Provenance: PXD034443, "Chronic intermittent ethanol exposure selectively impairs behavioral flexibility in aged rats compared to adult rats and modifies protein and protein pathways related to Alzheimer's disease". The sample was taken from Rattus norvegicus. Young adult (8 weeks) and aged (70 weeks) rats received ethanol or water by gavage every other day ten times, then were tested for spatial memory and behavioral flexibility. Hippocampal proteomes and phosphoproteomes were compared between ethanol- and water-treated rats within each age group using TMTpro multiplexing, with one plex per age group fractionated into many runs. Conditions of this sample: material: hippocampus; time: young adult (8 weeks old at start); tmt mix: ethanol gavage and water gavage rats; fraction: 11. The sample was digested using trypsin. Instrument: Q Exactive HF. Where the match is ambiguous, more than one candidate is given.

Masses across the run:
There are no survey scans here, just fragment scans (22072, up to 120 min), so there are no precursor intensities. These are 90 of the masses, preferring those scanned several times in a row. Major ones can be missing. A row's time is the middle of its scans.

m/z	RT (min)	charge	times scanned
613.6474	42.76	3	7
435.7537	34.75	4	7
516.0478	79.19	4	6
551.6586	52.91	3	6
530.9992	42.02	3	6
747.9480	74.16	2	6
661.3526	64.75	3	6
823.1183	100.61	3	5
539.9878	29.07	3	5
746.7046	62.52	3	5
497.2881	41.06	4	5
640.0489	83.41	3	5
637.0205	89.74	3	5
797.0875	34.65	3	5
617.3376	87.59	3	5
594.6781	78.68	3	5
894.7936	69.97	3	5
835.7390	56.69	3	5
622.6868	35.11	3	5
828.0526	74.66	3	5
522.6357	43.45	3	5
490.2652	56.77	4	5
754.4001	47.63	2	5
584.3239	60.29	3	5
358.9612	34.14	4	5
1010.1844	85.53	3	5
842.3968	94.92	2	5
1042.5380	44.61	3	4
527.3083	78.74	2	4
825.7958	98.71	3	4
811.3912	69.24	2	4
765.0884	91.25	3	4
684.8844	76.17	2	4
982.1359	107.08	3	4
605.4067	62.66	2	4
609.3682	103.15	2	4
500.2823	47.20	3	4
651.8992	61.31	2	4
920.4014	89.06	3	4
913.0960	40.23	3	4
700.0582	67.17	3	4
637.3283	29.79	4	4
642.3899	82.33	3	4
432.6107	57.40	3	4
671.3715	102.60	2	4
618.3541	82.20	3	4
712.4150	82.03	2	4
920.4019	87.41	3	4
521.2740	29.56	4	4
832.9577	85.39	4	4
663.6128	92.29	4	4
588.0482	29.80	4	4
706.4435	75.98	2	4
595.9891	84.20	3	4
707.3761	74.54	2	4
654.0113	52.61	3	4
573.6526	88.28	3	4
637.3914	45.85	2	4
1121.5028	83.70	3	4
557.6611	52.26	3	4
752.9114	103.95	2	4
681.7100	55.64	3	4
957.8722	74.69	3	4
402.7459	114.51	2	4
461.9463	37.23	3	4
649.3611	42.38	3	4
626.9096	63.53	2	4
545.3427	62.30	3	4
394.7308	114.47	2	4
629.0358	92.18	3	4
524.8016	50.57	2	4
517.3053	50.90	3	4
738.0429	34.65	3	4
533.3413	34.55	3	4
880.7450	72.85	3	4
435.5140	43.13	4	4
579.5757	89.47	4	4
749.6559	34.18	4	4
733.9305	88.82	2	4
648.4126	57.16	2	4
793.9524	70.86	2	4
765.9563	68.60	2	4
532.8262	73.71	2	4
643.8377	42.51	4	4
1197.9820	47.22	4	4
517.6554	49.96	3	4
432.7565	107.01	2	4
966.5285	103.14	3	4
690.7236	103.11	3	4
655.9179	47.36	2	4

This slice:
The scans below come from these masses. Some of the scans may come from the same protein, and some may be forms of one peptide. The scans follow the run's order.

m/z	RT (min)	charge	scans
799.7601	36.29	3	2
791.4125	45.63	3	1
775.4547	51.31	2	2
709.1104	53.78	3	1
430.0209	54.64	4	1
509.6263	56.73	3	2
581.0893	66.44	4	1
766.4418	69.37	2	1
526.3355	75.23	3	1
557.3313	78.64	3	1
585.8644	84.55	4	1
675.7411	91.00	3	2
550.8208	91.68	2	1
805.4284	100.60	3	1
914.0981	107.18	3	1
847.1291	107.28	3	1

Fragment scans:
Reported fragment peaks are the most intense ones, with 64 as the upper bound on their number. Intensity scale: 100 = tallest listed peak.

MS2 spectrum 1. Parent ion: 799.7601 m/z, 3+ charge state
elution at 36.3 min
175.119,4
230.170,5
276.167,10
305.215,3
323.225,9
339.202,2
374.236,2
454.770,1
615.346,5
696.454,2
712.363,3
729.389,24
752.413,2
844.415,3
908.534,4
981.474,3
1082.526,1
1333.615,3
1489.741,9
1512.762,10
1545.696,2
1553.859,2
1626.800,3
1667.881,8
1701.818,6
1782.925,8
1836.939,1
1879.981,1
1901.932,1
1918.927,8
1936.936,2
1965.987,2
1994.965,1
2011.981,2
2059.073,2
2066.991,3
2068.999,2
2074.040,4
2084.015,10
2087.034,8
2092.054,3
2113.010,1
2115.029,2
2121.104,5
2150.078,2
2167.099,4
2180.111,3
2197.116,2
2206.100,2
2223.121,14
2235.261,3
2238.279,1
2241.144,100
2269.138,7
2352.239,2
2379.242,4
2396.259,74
Likeliest peptide: unknown

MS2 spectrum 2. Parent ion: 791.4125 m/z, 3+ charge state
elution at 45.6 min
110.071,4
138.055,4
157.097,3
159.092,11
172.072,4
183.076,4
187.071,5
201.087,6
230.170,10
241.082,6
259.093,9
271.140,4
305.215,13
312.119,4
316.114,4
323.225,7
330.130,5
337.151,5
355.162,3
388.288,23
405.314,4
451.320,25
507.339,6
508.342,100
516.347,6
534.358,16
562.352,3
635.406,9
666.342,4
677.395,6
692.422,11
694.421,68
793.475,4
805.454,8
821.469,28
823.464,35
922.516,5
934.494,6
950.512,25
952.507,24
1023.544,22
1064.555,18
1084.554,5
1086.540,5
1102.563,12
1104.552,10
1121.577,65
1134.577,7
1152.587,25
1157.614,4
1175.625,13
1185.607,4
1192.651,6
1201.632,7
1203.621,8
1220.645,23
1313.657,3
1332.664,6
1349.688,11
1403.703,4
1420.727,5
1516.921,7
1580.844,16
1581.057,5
Likeliest peptide: K[+304.2071]TTGEENGVEAEEWGK[+304.2071] (prob. 95%)
Source protein: Isoform 2 of Dynamin-1-like protein (Dnm1l, O35303-2) (or a close relative)
Interpreted peaks: y(1) +K[+304.2071] = 451.320 | y(2) +G = 508.342 | y(3) +W = 694.421 | y(4) +E = 823.464 | y(5) +E = 952.507 | y(6) +A = 1023.544 | y(7) +E = 1152.587 | b(2) +K[+304.2071]T = 534.358 | b(3) +T = 635.406 | b(4) +G = 692.422 | b(5) +E = 821.469 | b(6) +E = 950.512 | b(7) +N = 1064.555 | b(8) +G = 1121.577 | b(9) +V = 1220.645 | b(10) +E = 1349.688 | b(11) +A = 1420.727 | y(3)-NH3 = 677.395 | y(4)-H2O = 805.454 | y(5)-H2O = 934.494 | y(7)-H2O = 1134.577 | b(2)-H2O = 516.347 | b(8)-NH3 = 1104.552 | b(9)-NH3 = 1203.621 | b(10)-NH3 = 1332.664 | b(10)-H2O++ = 666.342 | b(11)-NH3 = 1403.703 | a(1) = 405.314 | a(5) = 793.475 | a(6) = 922.516 | a(9) = 1192.651 | GV internal = 157.097 | NG internal = 172.072 | EA-H2O internal = 183.076 | GE internal = 187.071 | EA internal = 201.087 | EE-H2O internal = 241.082 | EE internal = 259.093 | NGV internal = 271.140 | EAE-H2O internal = 312.119 | GEE internal = 316.114 | EAE internal = 330.130 | immonium W = 159.092 | cleaved tag = 305.215

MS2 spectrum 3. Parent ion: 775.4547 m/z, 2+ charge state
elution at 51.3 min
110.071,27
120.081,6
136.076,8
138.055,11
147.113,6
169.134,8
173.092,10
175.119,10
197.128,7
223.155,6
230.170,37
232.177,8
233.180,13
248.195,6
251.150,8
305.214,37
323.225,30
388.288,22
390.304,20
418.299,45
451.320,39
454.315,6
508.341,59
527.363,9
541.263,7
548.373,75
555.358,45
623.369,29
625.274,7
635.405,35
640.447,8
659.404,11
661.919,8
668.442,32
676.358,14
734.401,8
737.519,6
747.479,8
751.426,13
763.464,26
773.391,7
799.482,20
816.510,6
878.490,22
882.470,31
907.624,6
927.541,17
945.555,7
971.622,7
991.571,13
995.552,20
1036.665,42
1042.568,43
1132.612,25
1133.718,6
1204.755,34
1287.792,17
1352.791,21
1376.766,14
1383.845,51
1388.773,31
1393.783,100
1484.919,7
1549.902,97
Likeliest peptide: [+304.2071]-IHLMQN[+0.9840]GK[+304.2071] (prob. 99%)
Source protein: Synaptotagmin-1 (Syt1, P21707) (or a close relative)
Interpreted peaks: y(1) +K[+304.2071] = 451.320 | y(2) +G = 508.341 | y(3) +N[+0.9840] = 623.369 | y(4) +Q = 751.426 | y(5) +M = 882.470 | y(6) +L = 995.552 | y(7) +H = 1132.612 | b(1) +[+304.2071]-I = 418.299 | b(2) +H = 555.358 | b(3) +L = 668.442 | b(4) +M = 799.482 | b(5) +Q = 927.541 | b(6) +N[+0.9840] = 1042.568 | y(4)-NH3 = 734.401 | a(1) = 390.304 | a(2) = 527.363 | a(3) = 640.447 | precursor = 1549.902 | immonium H = 110.071 | cleaved tag = 305.214

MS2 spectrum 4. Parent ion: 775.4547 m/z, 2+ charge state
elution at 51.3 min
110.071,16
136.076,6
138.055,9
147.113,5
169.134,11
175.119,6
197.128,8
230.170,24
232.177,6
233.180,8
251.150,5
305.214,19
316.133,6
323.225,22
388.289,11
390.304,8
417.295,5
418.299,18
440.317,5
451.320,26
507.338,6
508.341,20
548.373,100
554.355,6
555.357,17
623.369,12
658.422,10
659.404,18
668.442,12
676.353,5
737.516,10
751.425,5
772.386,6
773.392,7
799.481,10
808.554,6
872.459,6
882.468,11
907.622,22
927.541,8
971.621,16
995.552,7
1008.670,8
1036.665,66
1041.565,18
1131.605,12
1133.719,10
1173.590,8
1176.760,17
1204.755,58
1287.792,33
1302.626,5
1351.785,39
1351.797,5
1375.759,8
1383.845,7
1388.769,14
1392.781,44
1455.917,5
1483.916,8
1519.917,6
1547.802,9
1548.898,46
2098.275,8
The same precursor as scan 3 and at about the same time. The peaks in common include that scan's b(4), b(5), y(1), y(2), y(3), y(4), y(5) and y(6).
Likeliest peptide: [+304.2071]-IHLMQN[+0.9840]GK[+304.2071] (prob. 99%)
Source protein: Synaptotagmin-1 (Syt1, P21707) (or a close relative)
Interpreted peaks: y(1) +K[+304.2071] = 451.320 | y(2) +G = 508.341 | y(3) +N[+0.9840] = 623.369 | y(4) +Q = 751.425 | y(5) +M = 882.468 | y(6) +L = 995.552 | b(1) +[+304.2071]-I = 418.299 | b(2) +H = 555.357 | b(3) +L = 668.442 | b(4) +M = 799.481 | b(5) +Q = 927.541 | a(1) = 390.304 | immonium H = 110.071 | cleaved tag = 305.214

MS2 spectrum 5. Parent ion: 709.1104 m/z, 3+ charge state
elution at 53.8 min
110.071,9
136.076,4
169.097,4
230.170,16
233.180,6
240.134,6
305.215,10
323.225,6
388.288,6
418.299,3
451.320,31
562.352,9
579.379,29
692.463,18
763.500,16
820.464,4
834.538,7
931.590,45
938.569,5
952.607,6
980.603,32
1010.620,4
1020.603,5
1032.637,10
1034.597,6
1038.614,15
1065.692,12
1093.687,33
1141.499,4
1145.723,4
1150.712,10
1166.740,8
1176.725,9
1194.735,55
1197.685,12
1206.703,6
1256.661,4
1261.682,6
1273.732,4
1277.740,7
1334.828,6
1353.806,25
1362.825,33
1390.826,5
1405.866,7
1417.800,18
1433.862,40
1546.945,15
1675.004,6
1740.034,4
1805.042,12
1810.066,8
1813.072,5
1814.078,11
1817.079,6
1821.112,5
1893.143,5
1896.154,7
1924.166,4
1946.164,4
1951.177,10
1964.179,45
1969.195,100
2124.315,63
Likeliest peptide: [+304.2071]-GK[+304.2071]GEITPAAIQK[+304.2071] (prob. 99%)
Source protein: SS18 subunit of BAF chromatin remodeling complex (Ss18, D4ABC5)
Interpreted peaks: y(1) +K[+304.2071] = 451.320 | y(2) +Q = 579.379 | y(3) +I = 692.463 | y(4) +A = 763.500 | y(5) +A = 834.538 | y(6) +P = 931.590 | y(7) +T = 1032.637 | y(8) +I = 1145.723 | b(4) = 980.603 | b(5) +I = 1093.687 | b(6) +T = 1194.735 | b(8) +PA = 1362.825 | b(9) +A = 1433.862 | b(10) +I = 1546.945 | b(11) +Q = 1675.004 | y(2)-NH3 = 562.352 | b(6)-H2O = 1176.725 | a(4) = 952.607 | a(5) = 1065.692 | a(6) = 1166.740 | a(8) = 1334.828 | a(9) = 1405.866 | PA internal = 169.097 | PAA internal = 240.134 | cleaved tag = 305.215

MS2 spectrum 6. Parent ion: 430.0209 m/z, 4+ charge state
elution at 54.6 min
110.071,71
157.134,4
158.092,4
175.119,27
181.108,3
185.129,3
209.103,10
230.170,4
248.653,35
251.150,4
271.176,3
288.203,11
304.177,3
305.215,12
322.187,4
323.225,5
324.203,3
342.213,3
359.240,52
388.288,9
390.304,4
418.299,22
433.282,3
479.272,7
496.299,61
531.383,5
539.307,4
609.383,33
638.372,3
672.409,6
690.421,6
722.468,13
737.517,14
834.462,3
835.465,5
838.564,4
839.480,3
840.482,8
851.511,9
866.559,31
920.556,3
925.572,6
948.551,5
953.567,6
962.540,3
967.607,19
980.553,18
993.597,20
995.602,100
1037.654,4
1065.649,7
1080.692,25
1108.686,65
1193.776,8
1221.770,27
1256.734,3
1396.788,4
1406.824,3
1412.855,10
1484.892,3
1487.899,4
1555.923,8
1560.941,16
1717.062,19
Likeliest peptide: [+304.2071]-K[+304.2071]EELLHALR (prob. 99%)
Source protein: Exonuclease 3'-5' domain-containing protein 2 (Exd2, B2GUW4)
Interpreted peaks: y(1) +R = 175.119 | y(2) +L = 288.203 | y(3) +A = 359.240 | y(4) +H = 496.299 | y(4)++ = 248.653 | y(5) +L = 609.383 | y(6) +L = 722.468 | y(7) +E = 851.511 | y(8) +E = 980.553 | b(1) +[+304.2071]-K[+304.2071] = 737.517 | b(2) +E = 866.559 | b(3) +E = 995.602 | b(4) +L = 1108.686 | b(5) +L = 1221.770 | y(1)-NH3 = 158.092 | y(2)-NH3 = 271.176 | y(3)-NH3 = 342.213 | y(4)-NH3 = 479.272 | y(8)-H2O = 962.540 | a(2) = 838.564 | a(3) = 967.607 | a(4) = 1080.692 | a(5) = 1193.776 | precursor = 1717.062 | AL-CO internal = 157.134 | HA-CO internal = 181.108 | AL internal = 185.129 | HA internal = 209.103 | LH internal = 251.150 | LHA internal = 322.187 | immonium H = 110.071 | cleaved tag = 305.215

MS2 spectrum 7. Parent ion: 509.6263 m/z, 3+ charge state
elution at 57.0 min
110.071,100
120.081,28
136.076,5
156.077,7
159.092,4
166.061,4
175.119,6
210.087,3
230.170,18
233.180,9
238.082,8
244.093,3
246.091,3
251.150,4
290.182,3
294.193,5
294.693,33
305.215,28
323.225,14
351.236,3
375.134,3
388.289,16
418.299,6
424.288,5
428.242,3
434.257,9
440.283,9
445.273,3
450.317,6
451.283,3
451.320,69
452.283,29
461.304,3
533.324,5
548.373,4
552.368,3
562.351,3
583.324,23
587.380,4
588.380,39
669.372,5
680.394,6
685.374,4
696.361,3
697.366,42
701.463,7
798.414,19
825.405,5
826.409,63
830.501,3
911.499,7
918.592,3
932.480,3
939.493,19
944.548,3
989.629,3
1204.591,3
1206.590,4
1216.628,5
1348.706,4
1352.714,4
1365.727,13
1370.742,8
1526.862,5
Likeliest peptide: [+304.2071]-FMNELHK[+304.2071] (prob. 99%)
Source protein: Synaptotagmin-1 (Syt1, P21707)
Interpreted peaks: y(1) +K[+304.2071] = 451.320 | y(2) +H = 588.380 | y(2)++ = 294.693 | y(3) +L = 701.463 | y(3)++ = 351.236 | y(4) +E = 830.501 | y(5) +N = 944.548 | b(1) +[+304.2071]-F = 452.283 | b(2) +M = 583.324 | b(3) +N = 697.366 | b(4) +E = 826.409 | b(5) +L = 939.493 | a(1) = 424.288 | a(3) = 669.372 | a(4) = 798.414 | a(5) = 911.499 | precursor = 1526.862 | NE internal = 244.093 | MN internal = 246.091 | LH internal = 251.150 | MNE internal = 375.134 | immonium H = 110.071 | immonium F = 120.081 | cleaved tag = 305.215

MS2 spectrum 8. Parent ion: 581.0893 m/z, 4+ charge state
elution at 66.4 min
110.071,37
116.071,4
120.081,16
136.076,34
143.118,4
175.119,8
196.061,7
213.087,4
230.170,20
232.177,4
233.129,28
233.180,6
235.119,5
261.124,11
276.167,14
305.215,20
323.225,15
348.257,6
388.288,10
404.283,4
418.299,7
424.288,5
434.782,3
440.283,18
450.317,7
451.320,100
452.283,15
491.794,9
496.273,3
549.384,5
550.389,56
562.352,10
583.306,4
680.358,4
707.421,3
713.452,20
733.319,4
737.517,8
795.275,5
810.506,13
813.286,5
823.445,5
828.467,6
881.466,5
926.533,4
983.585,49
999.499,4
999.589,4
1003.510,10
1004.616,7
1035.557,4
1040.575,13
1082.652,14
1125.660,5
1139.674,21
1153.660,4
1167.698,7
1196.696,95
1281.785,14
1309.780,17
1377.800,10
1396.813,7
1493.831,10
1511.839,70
Likeliest peptide: [+304.2071]-K[+304.2071]MDVGGLSDPYVK[+304.2071] (prob. 99%)
Source protein: Synaptotagmin-1 (Syt1, P21707) (or a close relative)
Interpreted peaks: y(1) +K[+304.2071] = 451.320 | y(2) +V = 550.389 | y(3) +Y = 713.452 | y(4) +P = 810.506 | b(1) +[+304.2071]-K[+304.2071] = 737.517 | b(2)++ +M = 434.782 | b(3) +D = 983.585 | b(4) +V = 1082.652 | b(5) +G = 1139.674 | b(6) +G = 1196.696 | b(7) +L = 1309.780 | b(8) +S = 1396.813 | b(9) +D = 1511.839 | b(9)-H2O = 1493.831 | a(7) = 1281.785 | DP internal = 213.087 | PY-CO internal = 233.129 | PY internal = 261.124 | immonium Y = 136.076 | cleaved tag = 305.215

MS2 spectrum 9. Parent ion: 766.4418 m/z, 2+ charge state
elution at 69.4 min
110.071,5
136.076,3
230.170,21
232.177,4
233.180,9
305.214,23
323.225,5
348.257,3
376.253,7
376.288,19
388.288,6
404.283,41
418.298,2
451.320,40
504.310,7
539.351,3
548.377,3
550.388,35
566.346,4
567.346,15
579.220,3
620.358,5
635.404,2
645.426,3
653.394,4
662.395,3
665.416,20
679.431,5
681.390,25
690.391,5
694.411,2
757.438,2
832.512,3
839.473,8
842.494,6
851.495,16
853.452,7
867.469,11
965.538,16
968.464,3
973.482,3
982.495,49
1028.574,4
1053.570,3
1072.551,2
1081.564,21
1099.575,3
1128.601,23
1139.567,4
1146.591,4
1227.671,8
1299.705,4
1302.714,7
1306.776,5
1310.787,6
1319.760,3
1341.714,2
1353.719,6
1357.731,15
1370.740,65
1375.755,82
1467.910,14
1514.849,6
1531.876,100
Likeliest peptide: [+304.2071]-AQWYLDK[+304.2071] (prob. 90%)
Source protein: Exonuclease 3'-5' domain-containing protein 2 (Exd2, B2GUW4)
Interpreted peaks: y(1) +K[+304.2071] = 451.320 | y(2) +D = 566.346 | y(3) +L = 679.431 | y(4) +Y = 842.494 | y(5) +W = 1028.574 | b(1) +[+304.2071]-A = 376.253 | b(2) +Q = 504.310 | b(3) +W = 690.391 | b(4) +Y = 853.452 | b(6) +LD = 1081.564 | a(1) = 348.257 | a(3) = 662.395 | a(6) = 1053.570 | precursor-H2O++ = 757.438 | precursor = 1531.876 | immonium Y = 136.076 | cleaved tag = 305.214

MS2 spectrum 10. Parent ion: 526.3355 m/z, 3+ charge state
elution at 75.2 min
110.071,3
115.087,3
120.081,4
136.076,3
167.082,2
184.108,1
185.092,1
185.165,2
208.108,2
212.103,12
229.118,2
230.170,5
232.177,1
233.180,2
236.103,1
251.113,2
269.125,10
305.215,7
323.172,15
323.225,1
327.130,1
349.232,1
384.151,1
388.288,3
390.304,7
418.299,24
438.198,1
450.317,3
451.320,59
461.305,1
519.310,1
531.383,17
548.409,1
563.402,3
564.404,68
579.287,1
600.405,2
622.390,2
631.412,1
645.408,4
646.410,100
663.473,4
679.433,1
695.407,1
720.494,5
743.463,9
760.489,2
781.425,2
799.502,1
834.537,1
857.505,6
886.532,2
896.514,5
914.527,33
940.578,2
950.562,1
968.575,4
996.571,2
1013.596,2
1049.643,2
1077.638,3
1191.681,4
Likeliest peptide: [+304.2071]-IIDPNGVIK[+304.2071] (prob. 99%)
Source protein: Thioredoxin-dependent peroxide reductase, mitochondrial (Prdx3, Q9Z0V6)
Interpreted peaks: y(1) +K[+304.2071] = 451.320 | y(2) +I = 564.404 | y(3) +V = 663.473 | y(4) +G = 720.494 | y(5) +N = 834.537 | b(1) +[+304.2071]-I = 418.299 | b(2) +I = 531.383 | b(3) +D = 646.410 | b(4) +P = 743.463 | b(5) +N = 857.505 | b(6) +G = 914.527 | b(7) +V = 1013.596 | b(6)-H2O = 896.514 | b(7)-NH3 = 996.571 | a(1) = 390.304 | a(6) = 886.532 | PN-CO internal = 184.108 | PN internal = 212.103 | ID internal = 229.118 | PNG internal = 269.125 | DPN internal = 327.130 | DPNG internal = 384.151 | cleaved tag = 305.215

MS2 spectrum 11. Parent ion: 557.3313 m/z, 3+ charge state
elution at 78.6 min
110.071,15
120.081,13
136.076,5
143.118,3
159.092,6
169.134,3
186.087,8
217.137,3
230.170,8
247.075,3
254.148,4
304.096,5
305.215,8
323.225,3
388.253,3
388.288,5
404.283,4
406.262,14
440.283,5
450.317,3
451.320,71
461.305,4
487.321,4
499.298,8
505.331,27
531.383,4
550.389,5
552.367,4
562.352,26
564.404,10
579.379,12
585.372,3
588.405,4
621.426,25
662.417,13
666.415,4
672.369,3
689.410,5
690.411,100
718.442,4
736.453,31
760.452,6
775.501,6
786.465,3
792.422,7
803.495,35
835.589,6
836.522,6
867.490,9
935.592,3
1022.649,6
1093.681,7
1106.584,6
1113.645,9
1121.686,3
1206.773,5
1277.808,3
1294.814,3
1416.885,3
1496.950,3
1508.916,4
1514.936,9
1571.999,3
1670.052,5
Likeliest peptide: [+304.2071]-TVGQLMDGLK[+304.2071] (prob. 99%)
Source protein: Autotaxin (Enpp2, Q64610)
Interpreted peaks: y(1) +K[+304.2071] = 451.320 | y(2) +L = 564.404 | y(3) +G = 621.426 | y(4) +D = 736.453 | y(5) +M = 867.490 | b(1) +[+304.2071]-T = 406.262 | b(2) +V = 505.331 | b(3) +G = 562.352 | b(4) +Q = 690.411 | b(5) +L = 803.495 | b(8) +MDG = 1106.584 | y(4)-H2O = 718.442 | b(2)-H2O = 487.321 | b(5)-NH3 = 786.465 | a(4) = 662.417 | a(5) = 775.501 | GQ internal = 186.087 | MD internal = 247.075 | MDG internal = 304.096 | cleaved tag = 305.215

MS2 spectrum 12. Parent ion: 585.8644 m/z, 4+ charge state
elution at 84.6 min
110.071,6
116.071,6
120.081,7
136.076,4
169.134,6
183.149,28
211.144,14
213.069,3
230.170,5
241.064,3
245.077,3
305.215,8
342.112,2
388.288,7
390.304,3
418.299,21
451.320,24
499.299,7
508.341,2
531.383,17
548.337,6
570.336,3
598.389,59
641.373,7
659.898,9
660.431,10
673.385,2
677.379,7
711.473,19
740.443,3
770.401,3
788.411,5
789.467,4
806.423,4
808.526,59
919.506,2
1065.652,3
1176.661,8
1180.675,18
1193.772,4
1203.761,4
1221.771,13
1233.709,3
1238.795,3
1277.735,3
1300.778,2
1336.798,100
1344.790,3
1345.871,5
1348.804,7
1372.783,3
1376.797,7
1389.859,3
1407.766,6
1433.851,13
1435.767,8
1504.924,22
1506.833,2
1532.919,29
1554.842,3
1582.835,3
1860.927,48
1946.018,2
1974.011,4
Likeliest peptide: [+304.2071]-LLEEK[+304.2071]DPVPLFK[+304.2071] (prob. 99%)
Source protein: Large ribosomal subunit protein bL28m (Mrpl28, A6HD89)
Interpreted peaks: y(1) +K[+304.2071] = 451.320 | y(2) +F = 598.389 | y(3) +L = 711.473 | y(4) +P = 808.526 | b(1) +[+304.2071]-L = 418.299 | b(2) +L = 531.383 | b(3) +E = 660.431 | b(4) +E = 789.467 | b(5) +K[+304.2071] = 1221.771 | b(6) +D = 1336.798 | b(7) +P = 1433.851 | b(8) +V = 1532.919 | b(5)-H2O = 1203.761 | b(6)-H2O++ = 659.898 | a(1) = 390.304 | a(5) = 1193.772 | a(8) = 1504.924 | PL-CO internal = 183.149 | PL internal = 211.144 | K[+304.2071]D internal = 548.337 | EK[+304.2071]D internal = 677.379 | EEK[+304.2071]D internal = 806.423 | immonium F = 120.081 | cleaved tag = 305.215

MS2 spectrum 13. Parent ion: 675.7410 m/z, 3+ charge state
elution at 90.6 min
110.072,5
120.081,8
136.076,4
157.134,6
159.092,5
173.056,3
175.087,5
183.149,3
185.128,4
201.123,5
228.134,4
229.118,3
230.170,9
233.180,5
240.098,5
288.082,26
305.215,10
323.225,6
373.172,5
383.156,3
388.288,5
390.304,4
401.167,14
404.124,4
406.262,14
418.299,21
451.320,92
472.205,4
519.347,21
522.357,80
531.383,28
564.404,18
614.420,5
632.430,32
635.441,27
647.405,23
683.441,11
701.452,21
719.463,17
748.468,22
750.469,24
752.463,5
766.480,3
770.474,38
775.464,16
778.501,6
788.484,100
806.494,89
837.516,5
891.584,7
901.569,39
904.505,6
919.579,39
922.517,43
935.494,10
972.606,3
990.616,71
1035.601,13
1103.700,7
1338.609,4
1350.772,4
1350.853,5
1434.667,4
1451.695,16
Likeliest peptide: [+304.2071]-ILTSSLALN[+0.9840]GDLAK[+304.2071] (prob. 98%)
Source protein: Tankyrase 1 binding protein 1 (Tnks1bp1, D3ZF26)
Interpreted peaks: y(1) +K[+304.2071] = 451.320 | y(2) +A = 522.357 | y(3) +L = 635.441 | y(4) +D = 750.469 | y(6) +N[+0.9840]G = 922.517 | y(7) +L = 1035.601 | b(1) +[+304.2071]-I = 418.299 | b(2) +L = 531.383 | b(3) +T = 632.430 | b(4) +S = 719.463 | b(5) +S = 806.494 | b(6) +L = 919.579 | b(7) +A = 990.616 | b(8) +L = 1103.700 | y(6)-H2O = 904.505 | b(3)-H2O = 614.420 | b(4)-H2O = 701.452 | b(5)-H2O = 788.484 | b(6)-H2O = 901.569 | b(7)-H2O = 972.606 | a(1) = 390.304 | a(5) = 778.501 | a(6) = 891.584 | LA-CO internal = 157.134 | N[+0.9840]G internal = 173.056 | LA internal = 185.128 | SL internal = 201.123 | LN[+0.9840] internal = 229.118 | N[+0.9840]GD internal = 288.082 | LN[+0.9840]GD internal = 401.167 | cleaved tag = 305.215

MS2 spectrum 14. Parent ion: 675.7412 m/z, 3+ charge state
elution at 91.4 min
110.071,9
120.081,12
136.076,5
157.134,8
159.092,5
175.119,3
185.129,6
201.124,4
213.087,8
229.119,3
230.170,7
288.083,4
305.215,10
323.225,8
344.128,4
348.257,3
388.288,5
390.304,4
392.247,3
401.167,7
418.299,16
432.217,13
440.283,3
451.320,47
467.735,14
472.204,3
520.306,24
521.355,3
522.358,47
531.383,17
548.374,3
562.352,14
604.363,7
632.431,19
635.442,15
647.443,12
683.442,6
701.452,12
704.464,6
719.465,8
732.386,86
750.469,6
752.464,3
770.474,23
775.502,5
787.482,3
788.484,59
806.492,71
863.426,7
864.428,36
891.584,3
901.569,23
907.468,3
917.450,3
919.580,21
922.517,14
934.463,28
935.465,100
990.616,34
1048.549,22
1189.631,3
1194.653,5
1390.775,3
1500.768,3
Same precursor as scan 13. Recurring here: scan 13's b(5), b(6), b(7), y(1), y(2), y(3), y(4) and y(6).
Likeliest peptide: [+304.2071]-ILTSSLALN[+0.9840]GDLAK[+304.2071] (prob. 98%)
Source protein: Tankyrase 1 binding protein 1 (Tnks1bp1, D3ZF26)
Interpreted peaks: y(1) +K[+304.2071] = 451.320 | y(2) +A = 522.358 | y(3) +L = 635.442 | y(4) +D = 750.469 | y(6) +N[+0.9840]G = 922.517 | b(1) +[+304.2071]-I = 418.299 | b(2) +L = 531.383 | b(3) +T = 632.431 | b(4) +S = 719.465 | b(5) +S = 806.492 | b(6) +L = 919.580 | b(7) +A = 990.616 | b(11) = 1390.775 | b(4)-H2O = 701.452 | b(5)-H2O = 788.484 | b(6)-H2O = 901.569 | a(1) = 390.304 | a(6) = 891.584 | LA-CO internal = 157.134 | LA internal = 185.129 | SL internal = 201.124 | LN[+0.9840] internal = 229.119 | N[+0.9840]GD internal = 288.083 | LN[+0.9840]GD internal = 401.167 | cleaved tag = 305.215

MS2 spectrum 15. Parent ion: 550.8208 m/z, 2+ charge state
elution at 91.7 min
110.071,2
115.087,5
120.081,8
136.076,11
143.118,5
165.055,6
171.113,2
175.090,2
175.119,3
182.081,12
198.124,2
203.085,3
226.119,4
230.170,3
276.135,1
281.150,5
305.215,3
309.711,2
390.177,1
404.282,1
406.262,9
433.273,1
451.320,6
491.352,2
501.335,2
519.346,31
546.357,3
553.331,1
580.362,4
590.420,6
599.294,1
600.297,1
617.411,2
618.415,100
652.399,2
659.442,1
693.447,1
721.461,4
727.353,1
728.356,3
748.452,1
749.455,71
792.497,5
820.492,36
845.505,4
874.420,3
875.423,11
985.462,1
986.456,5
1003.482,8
Likeliest peptide: [+304.2071]-TLVMAVY (prob. 99%)
Source protein: Synaptotagmin-1 (Syt1, P21707)
Interpreted peaks: y(1) +Y = 182.081 | y(2) +V = 281.150 | b(1) +[+304.2071]-T = 406.262 | b(2) +L = 519.346 | b(3) +V = 618.415 | b(4) +M = 749.455 | b(5) +A = 820.492 | b(2)-H2O = 501.335 | a(2) = 491.352 | a(3) = 590.420 | a(4) = 721.461 | a(5) = 792.497 | AV-CO internal = 143.118 | AV internal = 171.113 | MA-CO internal = 175.090 | MA internal = 203.085 | immonium Y = 136.076 | cleaved tag = 305.215

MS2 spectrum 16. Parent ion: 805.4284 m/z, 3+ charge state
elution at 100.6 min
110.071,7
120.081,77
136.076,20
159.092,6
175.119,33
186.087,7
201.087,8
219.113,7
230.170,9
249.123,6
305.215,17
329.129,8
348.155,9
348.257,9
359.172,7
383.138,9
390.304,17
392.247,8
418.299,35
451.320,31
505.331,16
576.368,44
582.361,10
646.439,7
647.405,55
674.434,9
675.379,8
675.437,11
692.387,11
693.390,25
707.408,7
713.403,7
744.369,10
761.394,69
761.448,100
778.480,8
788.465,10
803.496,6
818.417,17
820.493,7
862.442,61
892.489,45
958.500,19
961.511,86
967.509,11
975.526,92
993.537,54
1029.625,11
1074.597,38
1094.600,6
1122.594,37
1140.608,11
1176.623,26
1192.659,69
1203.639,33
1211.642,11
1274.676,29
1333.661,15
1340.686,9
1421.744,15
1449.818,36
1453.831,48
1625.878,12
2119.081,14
Likeliest peptide: [+304.2071]-SIAANMTFAEIVTPFNIDR (prob. 99%)
Source protein: DNA-directed RNA polymerase subunit (Polr2a, D4A5A6)
Interpreted peaks: y(1) +R = 175.119 | y(6) = 761.394 | y(7) +T = 862.442 | y(8) +V = 961.511 | y(9) +I = 1074.597 | y(10) +E = 1203.639 | y(11) +A = 1274.676 | y(12) +F = 1421.744 | b(1) +[+304.2071]-S = 392.247 | b(2) +I = 505.331 | b(3) +A = 576.368 | b(4) +A = 647.405 | b(5) +N = 761.448 | b(6) +M = 892.489 | b(7) +T = 993.537 | b(8) +F = 1140.608 | b(9) +A = 1211.642 | b(10) +E = 1340.686 | y(6)-NH3 = 744.369 | y(14)-H2O++ = 818.417 | b(7)-H2O = 975.526 | b(8)-H2O = 1122.594 | AN internal = 186.087 | AE internal = 201.087 | FA internal = 219.113 | TF internal = 249.123 | FAE internal = 348.155 | PFN internal = 359.172 | immonium F = 120.081 | cleaved tag = 305.215

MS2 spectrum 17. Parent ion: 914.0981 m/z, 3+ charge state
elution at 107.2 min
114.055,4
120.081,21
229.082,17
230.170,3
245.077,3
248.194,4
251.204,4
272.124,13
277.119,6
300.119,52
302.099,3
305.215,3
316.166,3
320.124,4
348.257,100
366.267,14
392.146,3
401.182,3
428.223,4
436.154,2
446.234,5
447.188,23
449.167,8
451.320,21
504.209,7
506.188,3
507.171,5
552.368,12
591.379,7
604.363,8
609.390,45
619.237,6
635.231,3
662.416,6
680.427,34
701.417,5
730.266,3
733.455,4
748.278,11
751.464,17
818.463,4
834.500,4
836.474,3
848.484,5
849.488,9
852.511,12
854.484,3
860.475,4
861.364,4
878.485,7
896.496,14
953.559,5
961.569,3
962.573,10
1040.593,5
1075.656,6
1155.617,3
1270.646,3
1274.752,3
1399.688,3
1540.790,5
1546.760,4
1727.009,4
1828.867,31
Likeliest peptide: [+42.0106]-ADAFGDELFSVFEDDSTTAAGTK[+304.2071] (prob. 99%)
Source protein: Exosome RNA helicase MTR4 (Mtrex, A0A8I5ZXU0)
Interpreted peaks: y(1) +K[+304.2071] = 451.320 | y(2) +T = 552.368 | y(3) +G = 609.390 | y(4) +A = 680.427 | y(5) +A = 751.464 | y(6) +T = 852.511 | y(7) +T = 953.559 | y(8) +S = 1040.593 | y(9) +D = 1155.617 | y(10) +D = 1270.646 | y(11) +E = 1399.688 | y(12) +F = 1546.760 | b(1) +[+42.0106]-A = 114.055 | b(2) +D = 229.082 | b(3) +A = 300.119 | b(4) +F = 447.188 | b(5) +G = 504.209 | b(6) +D = 619.237 | b(7) +E = 748.278 | b(8) +L = 861.364 | y(3)-H2O = 591.379 | y(4)-H2O = 662.416 | y(5)-H2O = 733.455 | y(6)-H2O = 834.500 | b(7)-H2O = 730.266 | a(3) = 272.124 | DE internal = 245.077 | FE internal = 277.119 | GDE internal = 302.099 | FGD internal = 320.124 | FED internal = 392.146 | FGDE internal = 449.167 | FEDD internal = 507.171 | immonium F = 120.081 | cleaved tag = 305.215

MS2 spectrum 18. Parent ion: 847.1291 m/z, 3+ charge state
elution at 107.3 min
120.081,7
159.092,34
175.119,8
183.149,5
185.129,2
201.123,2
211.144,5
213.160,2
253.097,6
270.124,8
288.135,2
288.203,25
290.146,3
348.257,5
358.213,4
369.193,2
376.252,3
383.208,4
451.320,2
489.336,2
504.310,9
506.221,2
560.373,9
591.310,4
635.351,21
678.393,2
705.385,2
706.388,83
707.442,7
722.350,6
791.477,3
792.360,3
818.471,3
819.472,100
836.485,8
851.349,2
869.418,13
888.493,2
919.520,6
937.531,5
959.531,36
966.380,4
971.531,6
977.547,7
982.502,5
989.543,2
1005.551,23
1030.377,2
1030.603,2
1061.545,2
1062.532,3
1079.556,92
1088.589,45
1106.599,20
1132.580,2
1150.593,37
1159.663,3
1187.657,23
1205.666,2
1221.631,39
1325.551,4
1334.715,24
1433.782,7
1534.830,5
Likeliest peptide: [+304.2071]-AQMALWTVLAAPLFMSTDLR (prob. 99%)
Source protein: Alpha-N-acetylgalactosaminidase (Naga, Q66H12)
Interpreted peaks: y(1) +R = 175.119 | y(2) +L = 288.203 | y(5) +STD = 591.310 | y(6) +M = 722.350 | y(7) +F = 869.418 | y(8) +L = 982.502 | y(9) +P = 1079.556 | y(10) +A = 1150.593 | y(11) +A = 1221.631 | y(12) +L = 1334.715 | y(13) +V = 1433.782 | y(14) +T = 1534.830 | b(1) +[+304.2071]-A = 376.252 | b(2) +Q = 504.310 | b(3) +M = 635.351 | b(4) +A = 706.388 | b(5) +L = 819.472 | b(6) +W = 1005.551 | b(7) +T = 1106.599 | b(8) +V = 1205.666 | y(9)-H2O = 1061.545 | y(9)-NH3 = 1062.532 | y(10)-H2O = 1132.580 | b(7)-H2O = 1088.589 | b(8)-H2O = 1187.657 | a(1) = 348.257 | a(4) = 678.393 | a(5) = 791.477 | PL-CO internal = 183.149 | AL internal = 185.129 | TV internal = 201.123 | PL internal = 211.144 | VL internal = 213.160 | WT-H2O internal = 270.124 | WT internal = 288.135 | PLF internal = 358.213 | immonium F = 120.081 | immonium W = 159.092

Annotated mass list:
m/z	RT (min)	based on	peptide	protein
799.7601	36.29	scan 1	not assigned	-
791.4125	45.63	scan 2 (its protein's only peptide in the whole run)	K[+304.2071]TTGEENGVEAEEWGK[+304.2071]	Dnm1l (or a close relative) (rests on one peptide)
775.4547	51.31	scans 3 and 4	[+304.2071]-IHLMQN[+0.9840]GK[+304.2071]	Syt1 (or a close relative)
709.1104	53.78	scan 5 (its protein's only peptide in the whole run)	[+304.2071]-GK[+304.2071]GEITPAAIQK[+304.2071]	Ss18 (rests on one peptide)
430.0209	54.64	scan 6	[+304.2071]-K[+304.2071]EELLHALR	Exd2
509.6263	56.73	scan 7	[+304.2071]-FMNELHK[+304.2071]	Syt1
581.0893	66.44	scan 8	[+304.2071]-K[+304.2071]MDVGGLSDPYVK[+304.2071]	Syt1 (or a close relative)
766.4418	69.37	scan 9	[+304.2071]-AQWYLDK[+304.2071]	Exd2
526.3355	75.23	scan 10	[+304.2071]-IIDPNGVIK[+304.2071]	Prdx3
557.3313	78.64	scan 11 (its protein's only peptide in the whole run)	[+304.2071]-TVGQLMDGLK[+304.2071]	Enpp2 (rests on one peptide)
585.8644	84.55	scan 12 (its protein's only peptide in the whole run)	[+304.2071]-LLEEK[+304.2071]DPVPLFK[+304.2071]	Mrpl28 (rests on one peptide)
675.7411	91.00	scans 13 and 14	[+304.2071]-ILTSSLALN[+0.9840]GDLAK[+304.2071]	Tnks1bp1
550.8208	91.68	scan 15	[+304.2071]-TLVMAVY	Syt1
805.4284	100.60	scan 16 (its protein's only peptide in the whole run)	[+304.2071]-SIAANMTFAEIVTPFNIDR	Polr2a (rests on one peptide)
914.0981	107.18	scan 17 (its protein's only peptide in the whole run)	[+42.0106]-ADAFGDELFSVFEDDSTTAAGTK[+304.2071]	Mtrex (rests on one peptide)
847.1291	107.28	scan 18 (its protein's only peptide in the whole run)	[+304.2071]-AQMALWTVLAAPLFMSTDLR	Naga (rests on one peptide)

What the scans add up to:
- Scans 3, 4, 7, 8 and 15: 4 peptides of Synaptotagmin-1 (Syt1, P21707). These scans cover residues 46-52, 223-229 and 301-321 of its 421 residues. 2 of the peptides could also come from a close relative.
- Scans 6 and 9: 2 peptides of Exonuclease 3'-5' domain-containing protein 2 (Exd2, B2GUW4). These scans cover residues 403-409 and 547-555 of its 648 residues.